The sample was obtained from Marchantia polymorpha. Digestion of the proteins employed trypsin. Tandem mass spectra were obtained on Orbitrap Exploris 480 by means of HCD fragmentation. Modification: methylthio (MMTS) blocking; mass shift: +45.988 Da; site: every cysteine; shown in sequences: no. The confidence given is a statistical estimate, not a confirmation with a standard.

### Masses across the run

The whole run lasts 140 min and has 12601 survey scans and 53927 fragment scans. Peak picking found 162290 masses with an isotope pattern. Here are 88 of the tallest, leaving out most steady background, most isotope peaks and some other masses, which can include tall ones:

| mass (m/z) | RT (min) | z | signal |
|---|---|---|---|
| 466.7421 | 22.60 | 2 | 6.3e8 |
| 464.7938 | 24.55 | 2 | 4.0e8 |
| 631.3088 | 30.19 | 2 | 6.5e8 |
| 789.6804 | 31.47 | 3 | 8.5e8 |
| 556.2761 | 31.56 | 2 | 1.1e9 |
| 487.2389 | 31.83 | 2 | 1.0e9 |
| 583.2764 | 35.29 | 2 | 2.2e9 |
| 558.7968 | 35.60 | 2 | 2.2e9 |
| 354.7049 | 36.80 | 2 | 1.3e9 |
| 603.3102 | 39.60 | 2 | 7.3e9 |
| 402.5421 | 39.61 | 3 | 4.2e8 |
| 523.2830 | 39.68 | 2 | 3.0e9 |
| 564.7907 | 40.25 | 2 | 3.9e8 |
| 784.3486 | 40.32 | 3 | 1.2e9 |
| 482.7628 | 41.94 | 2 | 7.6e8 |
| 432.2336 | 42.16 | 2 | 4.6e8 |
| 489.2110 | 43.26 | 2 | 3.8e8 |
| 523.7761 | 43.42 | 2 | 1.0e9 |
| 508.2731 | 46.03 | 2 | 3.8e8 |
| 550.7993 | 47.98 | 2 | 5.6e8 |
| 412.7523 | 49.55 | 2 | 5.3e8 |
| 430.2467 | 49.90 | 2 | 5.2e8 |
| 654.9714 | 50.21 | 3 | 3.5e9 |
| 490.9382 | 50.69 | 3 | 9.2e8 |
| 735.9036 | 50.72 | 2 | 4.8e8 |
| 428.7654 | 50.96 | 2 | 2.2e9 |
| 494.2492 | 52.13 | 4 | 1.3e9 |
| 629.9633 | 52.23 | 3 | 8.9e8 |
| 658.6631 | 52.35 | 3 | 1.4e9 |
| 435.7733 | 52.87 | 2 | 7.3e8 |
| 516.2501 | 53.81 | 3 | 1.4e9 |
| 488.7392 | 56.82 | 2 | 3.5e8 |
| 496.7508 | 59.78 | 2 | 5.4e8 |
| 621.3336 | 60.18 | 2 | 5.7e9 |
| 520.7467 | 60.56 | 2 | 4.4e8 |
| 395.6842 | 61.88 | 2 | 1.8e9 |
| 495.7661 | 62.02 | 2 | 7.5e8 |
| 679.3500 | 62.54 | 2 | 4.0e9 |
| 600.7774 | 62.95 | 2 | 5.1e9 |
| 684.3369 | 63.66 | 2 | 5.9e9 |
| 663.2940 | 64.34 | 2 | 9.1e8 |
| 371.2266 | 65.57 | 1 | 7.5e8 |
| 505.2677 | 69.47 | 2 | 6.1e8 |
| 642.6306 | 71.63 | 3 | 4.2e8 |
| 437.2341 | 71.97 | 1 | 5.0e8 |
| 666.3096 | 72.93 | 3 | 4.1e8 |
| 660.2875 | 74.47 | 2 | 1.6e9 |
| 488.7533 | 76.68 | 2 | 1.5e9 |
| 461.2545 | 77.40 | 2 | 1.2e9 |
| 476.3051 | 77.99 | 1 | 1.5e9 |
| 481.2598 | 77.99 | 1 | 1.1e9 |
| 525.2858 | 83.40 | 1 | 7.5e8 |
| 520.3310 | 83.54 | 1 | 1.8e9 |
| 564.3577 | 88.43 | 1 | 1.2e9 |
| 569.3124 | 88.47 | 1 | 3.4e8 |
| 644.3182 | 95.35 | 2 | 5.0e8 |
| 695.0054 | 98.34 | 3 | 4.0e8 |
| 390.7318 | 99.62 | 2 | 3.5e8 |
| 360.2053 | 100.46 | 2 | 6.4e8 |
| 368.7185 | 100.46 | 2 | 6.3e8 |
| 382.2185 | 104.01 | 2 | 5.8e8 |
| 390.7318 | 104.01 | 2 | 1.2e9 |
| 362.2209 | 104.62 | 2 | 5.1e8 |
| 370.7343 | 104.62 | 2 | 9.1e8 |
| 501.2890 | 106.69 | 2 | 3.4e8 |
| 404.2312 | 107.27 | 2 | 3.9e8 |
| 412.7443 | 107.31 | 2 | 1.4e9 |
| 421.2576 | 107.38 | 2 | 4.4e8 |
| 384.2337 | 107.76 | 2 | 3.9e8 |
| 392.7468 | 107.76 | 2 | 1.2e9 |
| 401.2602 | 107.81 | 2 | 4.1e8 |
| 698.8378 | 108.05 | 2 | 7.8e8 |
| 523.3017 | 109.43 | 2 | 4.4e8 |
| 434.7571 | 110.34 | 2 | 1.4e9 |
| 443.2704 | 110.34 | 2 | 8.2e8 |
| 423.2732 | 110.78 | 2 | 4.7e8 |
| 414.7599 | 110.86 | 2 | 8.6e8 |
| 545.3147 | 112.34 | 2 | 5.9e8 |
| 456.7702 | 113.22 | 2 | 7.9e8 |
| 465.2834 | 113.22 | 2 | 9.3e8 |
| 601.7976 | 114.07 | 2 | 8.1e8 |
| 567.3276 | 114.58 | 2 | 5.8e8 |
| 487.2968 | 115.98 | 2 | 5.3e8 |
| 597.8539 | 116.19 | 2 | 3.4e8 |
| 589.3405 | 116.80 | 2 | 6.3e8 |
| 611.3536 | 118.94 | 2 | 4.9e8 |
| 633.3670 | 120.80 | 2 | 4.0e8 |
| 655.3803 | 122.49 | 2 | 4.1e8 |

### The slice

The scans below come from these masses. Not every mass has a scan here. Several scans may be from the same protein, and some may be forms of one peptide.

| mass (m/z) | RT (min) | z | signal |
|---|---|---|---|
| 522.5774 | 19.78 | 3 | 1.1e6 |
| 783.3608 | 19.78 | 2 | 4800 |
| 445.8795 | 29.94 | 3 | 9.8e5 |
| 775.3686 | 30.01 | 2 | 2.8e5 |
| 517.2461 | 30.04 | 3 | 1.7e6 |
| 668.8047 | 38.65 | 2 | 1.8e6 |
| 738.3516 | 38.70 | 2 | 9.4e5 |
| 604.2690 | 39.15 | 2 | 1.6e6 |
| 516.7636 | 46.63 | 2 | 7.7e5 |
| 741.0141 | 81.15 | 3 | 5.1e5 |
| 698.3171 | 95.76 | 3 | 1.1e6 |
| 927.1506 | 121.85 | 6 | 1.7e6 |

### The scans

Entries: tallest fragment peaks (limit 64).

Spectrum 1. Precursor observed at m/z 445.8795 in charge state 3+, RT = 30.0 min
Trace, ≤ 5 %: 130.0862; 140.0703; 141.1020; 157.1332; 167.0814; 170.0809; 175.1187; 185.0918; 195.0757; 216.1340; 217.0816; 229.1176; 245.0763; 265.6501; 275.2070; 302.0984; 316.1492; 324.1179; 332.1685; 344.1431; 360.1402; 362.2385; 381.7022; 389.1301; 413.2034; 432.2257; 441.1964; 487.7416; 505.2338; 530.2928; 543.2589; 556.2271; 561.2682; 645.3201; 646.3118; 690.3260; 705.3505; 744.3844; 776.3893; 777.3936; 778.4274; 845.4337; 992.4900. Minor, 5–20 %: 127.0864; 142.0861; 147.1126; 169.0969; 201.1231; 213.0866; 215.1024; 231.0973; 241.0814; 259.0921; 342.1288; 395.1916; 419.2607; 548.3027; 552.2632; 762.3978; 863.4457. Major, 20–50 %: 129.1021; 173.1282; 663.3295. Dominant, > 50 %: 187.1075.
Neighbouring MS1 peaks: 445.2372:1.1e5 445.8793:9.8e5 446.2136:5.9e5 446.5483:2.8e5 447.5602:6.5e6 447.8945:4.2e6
Ranked matches:
1. DVEETVDEGSKK - 99%
Source protein: RNA helicase (AXG93_1467s1250, A0A176WLM4)
Peak identities: 129.1021: y_1-H2O, 130.0862: y_1-NH3, 147.1126: y_1, 173.1282: internal TV-CO, 187.1075: a_2, 201.1231: internal TV, 213.0866: internal ET-H2O, 215.1024: b_2, 216.1340: internal SK, 217.0816: internal DE-CO, 229.1176: internal VE, 231.0973: internal ET, 241.0814: internal EE-H2O, 245.0763: internal DE, 259.0921: internal EE, 265.6501: y_5-H2O 2+, 275.2070: y_2, 302.0984: internal DEG, 316.1492: a_3, 332.1685: y_6 2+, 342.1288: internal EET-H2O, 344.1431: b_3, 360.1402: internal EET, 362.2385: y_3, 381.7022: y_7 2+, 389.1301: internal DEGS, 419.2607: y_4, 432.2257: y_8 2+, 487.7416: y_9-H2O 2+, 530.2928: y_5-H2O, 548.3027: y_5, 552.2632: y_10-H2O 2+, 556.2271: b_5-H2O, 561.2682: y_10 2+, 645.3201: y_6-H2O, 663.3295: y_6, 744.3844: y_7-H2O, 762.3978: y_7, 845.4337: y_8-H2O, 863.4457: y_8, 992.4900: y_9

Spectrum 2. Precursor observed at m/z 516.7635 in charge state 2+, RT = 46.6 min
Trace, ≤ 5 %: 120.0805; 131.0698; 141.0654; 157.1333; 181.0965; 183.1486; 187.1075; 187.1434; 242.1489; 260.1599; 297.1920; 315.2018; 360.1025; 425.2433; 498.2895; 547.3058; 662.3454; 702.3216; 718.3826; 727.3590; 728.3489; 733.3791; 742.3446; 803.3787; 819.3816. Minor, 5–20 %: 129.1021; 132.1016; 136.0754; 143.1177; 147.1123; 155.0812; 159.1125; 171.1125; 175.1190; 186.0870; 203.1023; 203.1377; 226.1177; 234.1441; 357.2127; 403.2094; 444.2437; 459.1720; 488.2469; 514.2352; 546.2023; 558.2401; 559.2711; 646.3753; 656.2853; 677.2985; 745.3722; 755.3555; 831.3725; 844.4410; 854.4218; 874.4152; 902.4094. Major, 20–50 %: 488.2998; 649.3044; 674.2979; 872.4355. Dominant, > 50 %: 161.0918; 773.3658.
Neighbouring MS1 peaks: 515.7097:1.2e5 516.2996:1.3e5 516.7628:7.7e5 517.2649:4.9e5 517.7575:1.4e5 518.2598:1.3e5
Ranked matches:
1. KSVEDDVVAA - 99%
Source protein: RNA helicase (AXG93_1467s1250, A0A176WLM4)
Peak identities: 143.1177: internal VA-CO, 159.1125: internal SV-CO, 161.0918: y_2, 171.1125: internal VA, 187.1075: internal SV, 242.1489: y_3-H2O, 260.1599: y_3, 297.1920: b_3-H2O, 315.2018: b_3, 360.1025: internal EDD, 444.2437: b_4, 459.1720: internal VEDD, 559.2711: b_5, 656.2853: b_6-H2O, 674.2979: b_6, 745.3722: a_7, 755.3555: b_7-H2O, 773.3658: b_7, 844.4410: a_8, 854.4218: b_8-H2O, 872.4355: b_8

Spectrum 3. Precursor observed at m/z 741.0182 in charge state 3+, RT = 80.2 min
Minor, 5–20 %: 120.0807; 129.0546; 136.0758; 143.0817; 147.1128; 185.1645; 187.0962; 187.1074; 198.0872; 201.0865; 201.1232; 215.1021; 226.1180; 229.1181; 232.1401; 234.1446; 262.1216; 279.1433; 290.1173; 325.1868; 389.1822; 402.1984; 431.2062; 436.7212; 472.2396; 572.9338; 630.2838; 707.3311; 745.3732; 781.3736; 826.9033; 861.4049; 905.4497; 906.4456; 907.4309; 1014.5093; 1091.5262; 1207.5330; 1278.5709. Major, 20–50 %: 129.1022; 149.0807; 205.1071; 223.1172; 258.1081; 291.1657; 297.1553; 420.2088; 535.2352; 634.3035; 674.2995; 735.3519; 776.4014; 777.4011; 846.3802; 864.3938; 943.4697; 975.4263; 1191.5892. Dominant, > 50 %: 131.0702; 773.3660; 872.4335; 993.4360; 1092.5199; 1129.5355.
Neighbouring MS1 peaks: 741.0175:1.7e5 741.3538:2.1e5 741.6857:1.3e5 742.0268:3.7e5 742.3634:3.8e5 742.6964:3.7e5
Compared with scan 2, the neutral mass is about 1188.52 Da heavier. The peaks in common include that scan's b_6, b_7 and b_8.
Ranked matches:
1. KSVEDDVVAADVEETVDEGSK - 99%
Source protein: RNA helicase (AXG93_1467s1250, A0A176WLM4)
Peak identities: 129.1022: y_1-H2O, 143.0817: internal AA, 147.1128: y_1, 187.1074: internal SV, 201.1232: internal TV, 215.1021: internal DV, 229.1181: internal VE, 234.1446: y_2, 258.1081: internal AAD, 291.1657: y_3, 402.1984: y_4-H2O, 420.2088: y_4, 436.7212: b_8 2+, 472.2396: b_9 2+, 535.2352: y_5, 634.3035: y_6, 674.2995: b_6, 735.3519: y_7, 745.3732: a_7, 773.3660: b_7, 846.3802: y_8-H2O, 864.3938: y_8, 872.4335: b_8, 943.4697: b_9, 975.4263: y_9-H2O, 993.4360: y_9, 1014.5093: b_10, 1129.5355: b_11, 1207.5330: y_11, 1278.5709: y_12

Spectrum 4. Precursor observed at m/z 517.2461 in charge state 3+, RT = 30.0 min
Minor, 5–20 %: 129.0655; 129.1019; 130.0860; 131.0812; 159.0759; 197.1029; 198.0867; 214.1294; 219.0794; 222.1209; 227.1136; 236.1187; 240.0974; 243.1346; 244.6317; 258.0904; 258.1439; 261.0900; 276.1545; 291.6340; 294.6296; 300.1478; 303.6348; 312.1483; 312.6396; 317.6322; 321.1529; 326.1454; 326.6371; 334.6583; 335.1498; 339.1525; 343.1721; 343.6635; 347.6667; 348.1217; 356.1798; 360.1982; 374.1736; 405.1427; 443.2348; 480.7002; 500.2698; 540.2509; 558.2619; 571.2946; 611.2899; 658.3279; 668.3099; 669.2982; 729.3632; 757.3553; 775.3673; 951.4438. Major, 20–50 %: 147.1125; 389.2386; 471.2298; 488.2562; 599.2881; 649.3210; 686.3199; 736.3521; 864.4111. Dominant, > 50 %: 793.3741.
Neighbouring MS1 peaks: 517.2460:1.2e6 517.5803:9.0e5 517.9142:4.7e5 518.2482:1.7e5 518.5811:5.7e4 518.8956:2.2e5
Ranked matches:
1. GREQQSAGSMELEK - 99%
Source protein: RNA helicase (AXG93_1467s1250, A0A176WLM4)
Peak identities: 129.0655: internal AG, 129.1019: y_1-H2O, 130.0860: y_1-NH3, 131.0812: internal SA-CO, 147.1125: y_1, 159.0759: internal SA, 197.1029: b_2-NH3, 214.1294: b_2, 219.0794: internal SM, 227.1136: b_4-H2O 2+, 236.1187: b_4 2+, 243.1346: internal EL, 258.1439: y_2-H2O, 261.0900: internal ME, 276.1545: y_2, 291.6340: b_5-NH3 2+, 300.1478: b_5 2+, 326.1454: b_3-NH3, 334.6583: b_6-H2O 2+, 335.1498: b_6-NH3 2+, 343.1721: b_3, 343.6635: b_6 2+, 348.1217: internal SME, 374.1736: internal MEL, 389.2386: y_3, 405.1427: internal GSME, 443.2348: a_4, 471.2298: b_4, 500.2698: y_4-H2O, 540.2509: y_10 2+, 571.2946: a_5, 599.2881: b_5, 649.3210: y_5, 658.3279: a_6, 668.3099: b_6-H2O, 669.2982: b_6-NH3, 686.3199: b_6, 729.3632: a_7, 736.3521: y_6, 757.3553: b_7, 775.3673: y_7-H2O, 793.3741: y_7, 864.4111: y_8, 951.4438: y_9

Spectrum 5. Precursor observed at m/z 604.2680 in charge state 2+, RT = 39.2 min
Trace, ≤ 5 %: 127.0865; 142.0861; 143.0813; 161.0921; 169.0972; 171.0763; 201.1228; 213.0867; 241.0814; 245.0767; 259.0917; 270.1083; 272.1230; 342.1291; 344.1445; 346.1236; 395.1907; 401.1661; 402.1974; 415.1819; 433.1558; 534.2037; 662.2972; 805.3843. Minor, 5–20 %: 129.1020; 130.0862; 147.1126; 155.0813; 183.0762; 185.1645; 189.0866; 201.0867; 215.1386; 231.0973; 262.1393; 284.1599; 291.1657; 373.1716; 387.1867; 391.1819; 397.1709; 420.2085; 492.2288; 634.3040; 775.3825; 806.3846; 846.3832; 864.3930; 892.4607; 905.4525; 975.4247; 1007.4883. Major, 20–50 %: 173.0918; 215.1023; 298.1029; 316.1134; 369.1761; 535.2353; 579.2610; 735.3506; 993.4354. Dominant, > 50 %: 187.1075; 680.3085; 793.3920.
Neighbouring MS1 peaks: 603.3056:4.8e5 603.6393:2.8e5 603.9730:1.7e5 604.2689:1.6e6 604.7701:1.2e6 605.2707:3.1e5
Compared with scan 1, the neutral mass is about 128.10 Da lighter. Recurring here: scan 1's b_2, b_3 and y_1. Shifted by that mass: scan 1's y_4 to 291.1657 (y_3 here), y_5 to 420.2085 (y_4 here), y_6 to 535.2353 (y_5 here), y_7 to 634.3040 (y_6 here), y_8 to 735.3506 (y_7 here).
Ranked matches:
1. DVEETVDEGSK - 99%
Source protein: RNA helicase (AXG93_1467s1250, A0A176WLM4)
Peak identities: 129.1020: y_1-H2O, 130.0862: y_1-NH3, 147.1126: y_1, 187.1075: a_2, 215.1023: b_2, 291.1657: y_3, 344.1445: b_3, 401.1661: internal VDEG, 402.1974: y_4-H2O, 420.2085: y_4, 535.2353: y_5, 634.3040: y_6, 735.3506: y_7, 846.3832: y_8-H2O, 864.3930: y_8, 975.4247: y_9-H2O, 993.4354: y_9

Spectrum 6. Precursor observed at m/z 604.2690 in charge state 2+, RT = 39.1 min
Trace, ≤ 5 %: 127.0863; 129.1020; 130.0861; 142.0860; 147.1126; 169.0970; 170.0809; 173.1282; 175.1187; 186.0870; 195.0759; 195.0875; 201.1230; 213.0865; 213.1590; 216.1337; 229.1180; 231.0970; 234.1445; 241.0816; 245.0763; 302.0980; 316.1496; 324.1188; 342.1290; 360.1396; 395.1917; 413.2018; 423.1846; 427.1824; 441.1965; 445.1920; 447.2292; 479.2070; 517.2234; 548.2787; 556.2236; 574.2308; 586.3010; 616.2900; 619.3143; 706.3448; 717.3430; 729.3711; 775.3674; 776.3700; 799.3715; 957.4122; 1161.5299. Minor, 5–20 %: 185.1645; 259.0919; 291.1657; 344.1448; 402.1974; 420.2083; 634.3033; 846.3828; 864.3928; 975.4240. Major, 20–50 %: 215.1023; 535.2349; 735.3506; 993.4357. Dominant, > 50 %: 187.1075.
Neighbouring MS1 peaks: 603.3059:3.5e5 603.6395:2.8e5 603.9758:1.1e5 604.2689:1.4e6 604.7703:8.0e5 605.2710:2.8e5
The same precursor as scan 5 and at about the same time. Recurring here: that scan's y_1, y_3, y_4, y_5, y_6, y_7, y_8 and y_9.
Ranked matches:
1. DVEETVDEGSK - 99%
Source protein: RNA helicase (AXG93_1467s1250, A0A176WLM4)
Peak identities: 129.1020: y_1-H2O, 130.0861: y_1-NH3, 147.1126: y_1, 173.1282: internal TV-CO, 187.1075: a_2, 201.1230: internal TV, 213.0865: internal ET-H2O, 215.1023: b_2, 216.1337: y_2-H2O, 229.1180: internal VE, 231.0970: internal ET, 234.1445: y_2, 241.0816: internal EE-H2O, 245.0763: internal DE, 259.0919: internal EE, 291.1657: y_3, 302.0980: internal DEG, 316.1496: a_3, 342.1290: internal EET-H2O, 344.1448: b_3, 360.1396: internal EET, 402.1974: y_4-H2O, 420.2083: y_4, 445.1920: internal ETVD, 517.2234: y_5-H2O, 535.2349: y_5, 556.2236: b_5-H2O, 574.2308: b_5, 616.2900: y_6-H2O, 634.3033: y_6, 717.3430: y_7-H2O, 735.3506: y_7, 846.3828: y_8-H2O, 864.3928: y_8, 975.4240: y_9-H2O, 993.4357: y_9

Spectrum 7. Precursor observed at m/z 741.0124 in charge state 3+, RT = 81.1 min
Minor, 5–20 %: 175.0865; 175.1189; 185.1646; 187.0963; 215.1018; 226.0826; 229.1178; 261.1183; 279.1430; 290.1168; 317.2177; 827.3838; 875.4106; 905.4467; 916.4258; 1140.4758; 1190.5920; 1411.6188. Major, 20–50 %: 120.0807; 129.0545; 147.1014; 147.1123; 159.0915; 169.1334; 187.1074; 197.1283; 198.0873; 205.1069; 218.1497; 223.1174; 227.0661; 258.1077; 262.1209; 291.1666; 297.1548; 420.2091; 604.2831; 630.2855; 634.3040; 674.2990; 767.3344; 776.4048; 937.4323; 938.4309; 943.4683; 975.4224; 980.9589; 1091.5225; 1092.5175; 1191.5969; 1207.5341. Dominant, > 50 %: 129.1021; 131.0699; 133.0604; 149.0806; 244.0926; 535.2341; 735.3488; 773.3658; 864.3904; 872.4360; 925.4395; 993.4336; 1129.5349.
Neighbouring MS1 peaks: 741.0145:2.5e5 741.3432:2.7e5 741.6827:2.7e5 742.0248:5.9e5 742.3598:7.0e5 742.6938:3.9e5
The same precursor as scan 3. Shared peaks include scan 3's y_3, y_4, y_5, y_6, y_7, y_8, y_9 and y_11.
Ranked matches:
1. KSVEDDVVAADVEETVDEGSK - 99%
Source protein: RNA helicase (AXG93_1467s1250, A0A176WLM4)
Peak identities: 129.1021: y_1-H2O, 147.1123: y_1, 258.1077: internal AAD, 291.1666: y_3, 420.2091: y_4, 535.2341: y_5, 634.3040: y_6, 674.2990: b_6, 735.3488: y_7, 773.3658: b_7, 864.3904: y_8, 872.4360: b_8, 943.4683: b_9, 975.4224: y_9-H2O, 993.4336: y_9, 1092.5175: y_10, 1129.5349: b_11, 1207.5341: y_11

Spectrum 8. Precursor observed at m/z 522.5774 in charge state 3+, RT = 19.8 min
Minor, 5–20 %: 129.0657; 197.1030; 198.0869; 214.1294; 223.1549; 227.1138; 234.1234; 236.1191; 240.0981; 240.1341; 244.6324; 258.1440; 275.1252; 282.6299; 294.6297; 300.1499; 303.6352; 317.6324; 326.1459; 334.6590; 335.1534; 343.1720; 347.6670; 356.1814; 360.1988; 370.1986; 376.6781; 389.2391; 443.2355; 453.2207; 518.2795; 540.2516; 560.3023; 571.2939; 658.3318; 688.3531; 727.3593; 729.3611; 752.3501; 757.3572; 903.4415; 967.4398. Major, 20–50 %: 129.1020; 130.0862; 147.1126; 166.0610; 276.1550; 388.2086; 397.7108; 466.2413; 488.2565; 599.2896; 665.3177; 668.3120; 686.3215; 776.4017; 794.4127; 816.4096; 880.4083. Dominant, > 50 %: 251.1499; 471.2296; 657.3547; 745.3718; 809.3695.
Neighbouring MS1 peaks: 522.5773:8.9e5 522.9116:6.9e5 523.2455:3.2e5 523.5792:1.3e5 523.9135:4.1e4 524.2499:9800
Relative to scan 4, the neutral mass is about 15.99 Da heavier. Recurring here: that scan's b_4 2+, b_5, b_5 2+, b_6, b_7, y_1, y_2 and y_3. Shifted by that mass: scan 4's y_5 to 665.3177, y_6 to 752.3501, y_7 to 809.3695, y_8 to 880.4083, y_9 to 967.4398.
Ranked matches:
1. GREQQSAGSM(ox)ELEK - 99%
Source protein: RNA helicase (AXG93_1467s1250, A0A176WLM4)
Peak identities: 129.0657: internal AG, 129.1020: y_1-H2O, 130.0862: y_1-NH3, 147.1126: y_1, 197.1030: b_2-NH3, 214.1294: b_2, 227.1138: b_4-H2O 2+, 236.1191: b_4 2+, 258.1440: y_2-H2O, 276.1550: y_2, 300.1499: b_5 2+, 326.1459: b_3-NH3, 334.6590: b_6-H2O 2+, 335.1534: b_6-NH3 2+, 343.1720: b_3, 376.6781: y_6 2+, 389.2391: y_3, 443.2355: a_4, 453.2207: b_4-H2O, 471.2296: b_4, 518.2795: y_4, 571.2939: a_5, 599.2896: b_5, 665.3177: y_5, 668.3120: b_6-H2O, 686.3215: b_6, 688.3531: y_6-CH4SO, 729.3611: a_7, 745.3718: y_7-CH4SO, 752.3501: y_6, 757.3572: b_7, 809.3695: y_7, 816.4096: y_8-CH4SO, 880.4083: y_8, 903.4415: y_9-CH4SO, 967.4398: y_9

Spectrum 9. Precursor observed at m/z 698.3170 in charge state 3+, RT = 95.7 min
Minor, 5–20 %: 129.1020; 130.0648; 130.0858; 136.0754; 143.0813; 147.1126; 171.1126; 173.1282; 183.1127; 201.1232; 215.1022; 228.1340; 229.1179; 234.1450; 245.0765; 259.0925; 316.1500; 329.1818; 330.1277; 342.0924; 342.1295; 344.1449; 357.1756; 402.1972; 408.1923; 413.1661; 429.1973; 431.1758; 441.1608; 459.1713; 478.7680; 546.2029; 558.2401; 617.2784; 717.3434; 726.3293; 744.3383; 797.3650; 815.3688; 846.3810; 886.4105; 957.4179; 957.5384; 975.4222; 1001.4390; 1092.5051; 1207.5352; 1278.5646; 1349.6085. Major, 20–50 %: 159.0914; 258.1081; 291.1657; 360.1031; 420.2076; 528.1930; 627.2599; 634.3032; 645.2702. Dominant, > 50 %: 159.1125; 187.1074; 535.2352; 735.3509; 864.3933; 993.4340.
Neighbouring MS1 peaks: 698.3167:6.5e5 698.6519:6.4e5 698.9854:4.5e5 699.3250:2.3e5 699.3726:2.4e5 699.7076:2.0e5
Compared with scan 7, the neutral mass is about 128.09 Da lighter. Recurring here: scan 7's y_4, y_5, y_6, y_7, y_8, y_9, y_10 and y_11. Shifted by that mass: scan 7's b_6 to 546.2029 (b_5 here), b_7 to 645.2702 (b_6 here), b_8 to 744.3383 (b_7 here), b_9 to 815.3688 (b_8 here), b_11 to 1001.4390 (b_10 here).
Ranked matches:
1. SVEDDVVAADVEETVDEGSK - 99%
Source protein: RNA helicase (AXG93_1467s1250, A0A176WLM4)
Peak identities: 129.1020: y_1-H2O, 130.0858: y_1-NH3, 143.0813: internal AA, 147.1126: y_1, 159.1125: a_2, 171.1126: internal VA, 173.1282: internal TV-CO, 183.1127: internal TV-H2O, 187.1074: b_2, 201.1232: internal TV, 215.1022: internal DV, 229.1179: internal VE, 234.1450: y_2, 245.0765: internal ED, 258.1081: internal AAD, 259.0925: internal EE, 291.1657: y_3, 316.1500: b_3, 330.1277: internal DDV, 342.0924: internal EDD-H2O, 344.1449: internal VED, 357.1756: internal VAAD, 360.1031: internal EDD, 402.1972: y_4-H2O, 413.1661: b_4-H2O, 420.2076: y_4, 429.1973: internal DDVV, 431.1758: b_4, 459.1713: internal VEDD, 528.1930: b_5-H2O, 535.2352: y_5, 546.2029: b_5, 617.2784: y_6-NH3, 627.2599: b_6-H2O, 634.3032: y_6, 645.2702: b_6, 717.3434: y_7-H2O, 726.3293: b_7-H2O, 735.3509: y_7, 744.3383: b_7, 797.3650: b_8-H2O, 815.3688: b_8, 846.3810: y_8-H2O, 864.3933: y_8, 886.4105: b_9, 975.4222: y_9-H2O, 993.4340: y_9, 1001.4390: b_10, 1092.5051: y_10, 1207.5352: y_11, 1278.5646: y_12, 1349.6085: y_13

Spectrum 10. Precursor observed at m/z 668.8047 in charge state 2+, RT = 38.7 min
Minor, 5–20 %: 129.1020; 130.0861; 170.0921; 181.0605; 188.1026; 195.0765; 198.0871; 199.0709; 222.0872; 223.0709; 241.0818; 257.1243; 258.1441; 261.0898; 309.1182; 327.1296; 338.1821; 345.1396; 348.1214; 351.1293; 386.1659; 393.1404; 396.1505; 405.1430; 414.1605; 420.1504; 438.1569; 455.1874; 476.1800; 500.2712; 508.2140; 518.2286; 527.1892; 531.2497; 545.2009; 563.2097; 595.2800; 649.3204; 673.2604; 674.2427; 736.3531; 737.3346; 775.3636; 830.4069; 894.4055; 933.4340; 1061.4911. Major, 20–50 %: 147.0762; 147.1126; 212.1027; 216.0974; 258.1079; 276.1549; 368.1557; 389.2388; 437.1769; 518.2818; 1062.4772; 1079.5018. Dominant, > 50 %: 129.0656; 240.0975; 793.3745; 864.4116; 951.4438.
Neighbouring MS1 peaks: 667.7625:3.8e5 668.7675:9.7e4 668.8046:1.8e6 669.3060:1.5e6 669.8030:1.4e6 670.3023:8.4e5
Compared with scan 4, this peptide measures about 213.12 Da lighter. Recurring here: that scan's y_1, y_2, y_3, y_5, y_6, y_7, y_8 and y_9. Moved by the same mass: that scan's b_4 to 258.1079 (b_2 here), b_5 to 386.1659 (b_3 here).
Ranked matches:
1. EQQSAGSMELEK - 99%
Source protein: RNA helicase (AXG93_1467s1250, A0A176WLM4)
Peak identities: 129.0656: internal AG, 129.1020: y_1-H2O, 130.0861: y_1-NH3, 147.1126: y_1, 188.1026: internal QS-CO, 198.0871: internal QS-H2O, 216.0974: internal QS, 240.0975: b_2-H2O, 241.0818: b_2-NH3, 257.1243: internal QQ, 258.1079: b_2, 258.1441: y_2-H2O, 261.0898: internal ME, 276.1549: y_2, 348.1214: internal SME, 368.1557: b_3-H2O, 386.1659: b_3, 389.2388: y_3, 405.1430: internal GSME, 455.1874: b_4-H2O, 500.2712: y_4-H2O, 518.2818: y_4, 531.2497: y_10-H2O 2+, 595.2800: y_11-H2O 2+, 649.3204: y_5, 736.3531: y_6, 775.3636: y_7-H2O, 793.3745: y_7, 864.4116: y_8, 933.4340: y_9-H2O, 951.4438: y_9, 1061.4911: y_10-H2O, 1062.4772: y_10-NH3, 1079.5018: y_10

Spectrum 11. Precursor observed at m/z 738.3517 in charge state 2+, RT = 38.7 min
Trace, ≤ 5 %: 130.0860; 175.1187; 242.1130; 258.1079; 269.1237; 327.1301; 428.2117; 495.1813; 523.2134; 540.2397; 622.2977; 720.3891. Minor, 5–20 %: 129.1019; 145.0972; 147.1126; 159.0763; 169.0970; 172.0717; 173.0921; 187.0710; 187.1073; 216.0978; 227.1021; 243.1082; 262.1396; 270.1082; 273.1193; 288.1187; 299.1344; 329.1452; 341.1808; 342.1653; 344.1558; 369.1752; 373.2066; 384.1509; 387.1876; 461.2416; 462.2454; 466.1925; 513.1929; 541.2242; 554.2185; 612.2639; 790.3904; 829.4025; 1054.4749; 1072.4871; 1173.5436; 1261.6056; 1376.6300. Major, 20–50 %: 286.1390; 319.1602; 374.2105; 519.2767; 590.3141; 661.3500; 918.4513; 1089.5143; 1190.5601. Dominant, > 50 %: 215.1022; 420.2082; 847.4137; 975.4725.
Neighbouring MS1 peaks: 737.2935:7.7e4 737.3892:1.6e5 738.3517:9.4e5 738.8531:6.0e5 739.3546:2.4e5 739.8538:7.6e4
Ranked matches:
1. VDATNGAGEAAVTGDK - 99%
Source protein: RNA helicase (AXG93_1467s1250, A0A176WLM4)
Peak identities: 129.1019: y_1-H2O, 130.0860: y_1-NH3, 145.0972: internal AT-CO, 147.1126: y_1, 159.0763: internal TG, 172.0717: internal NG, 173.0921: internal AT, 187.0710: internal DA, 187.1073: a_2, 215.1022: b_2, 216.0978: internal TN, 243.1082: internal NGA, 258.1079: internal AGE, 262.1396: y_2, 270.1082: internal DAT-H2O, 273.1193: internal TNG, 286.1390: b_3, 288.1187: internal DAT, 319.1602: y_3, 329.1452: internal AGEA, 344.1558: internal ATNG, 369.1752: b_4-H2O, 387.1876: b_4, 420.2082: y_4, 519.2767: y_5, 540.2397: b_6-H2O, 541.2242: b_6-NH3, 590.3141: y_6, 612.2639: b_7-NH3, 622.2977: y_14-H2O 2+, 661.3500: y_7, 790.3904: y_8, 829.4025: y_9-H2O, 847.4137: y_9, 918.4513: y_10, 975.4725: y_11, 1072.4871: y_12-NH3, 1089.5143: y_12, 1173.5436: y_13-NH3, 1190.5601: y_13, 1261.6056: y_14, 1376.6300: y_15

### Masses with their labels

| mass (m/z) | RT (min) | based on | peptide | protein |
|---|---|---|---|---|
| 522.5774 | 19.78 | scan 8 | GREQQSAGSM(ox)ELEK | RNA helicase (A0A176WLM4) |
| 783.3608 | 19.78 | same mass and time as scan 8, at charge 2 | GREQQSAGSM(ox)ELEK | RNA helicase (A0A176WLM4) |
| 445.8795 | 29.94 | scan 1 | DVEETVDEGSKK | RNA helicase (A0A176WLM4) |
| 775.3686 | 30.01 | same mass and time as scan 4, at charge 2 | GREQQSAGSMELEK | RNA helicase (A0A176WLM4) |
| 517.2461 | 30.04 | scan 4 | GREQQSAGSMELEK | RNA helicase (A0A176WLM4) |
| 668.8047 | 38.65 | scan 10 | EQQSAGSMELEK | RNA helicase (A0A176WLM4) |
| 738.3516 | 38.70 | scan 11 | VDATNGAGEAAVTGDK | RNA helicase (A0A176WLM4) |
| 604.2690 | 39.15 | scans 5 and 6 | DVEETVDEGSK | RNA helicase (A0A176WLM4) |
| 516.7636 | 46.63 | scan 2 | KSVEDDVVAA | RNA helicase (A0A176WLM4) |
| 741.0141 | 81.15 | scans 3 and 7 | KSVEDDVVAADVEETVDEGSK | RNA helicase (A0A176WLM4) |
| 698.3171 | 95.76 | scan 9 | SVEDDVVAADVEETVDEGSK | RNA helicase (A0A176WLM4) |
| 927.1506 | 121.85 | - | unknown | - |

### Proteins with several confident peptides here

- Scans 1, 2, 3, 4, 5, 6, 7, 8, 9, 10 and 11: 8 peptides of RNA helicase (AXG93_1467s1250, A0A176WLM4). These scans cover residues 2-15, 22-43 and 46-61 of its 562 residues.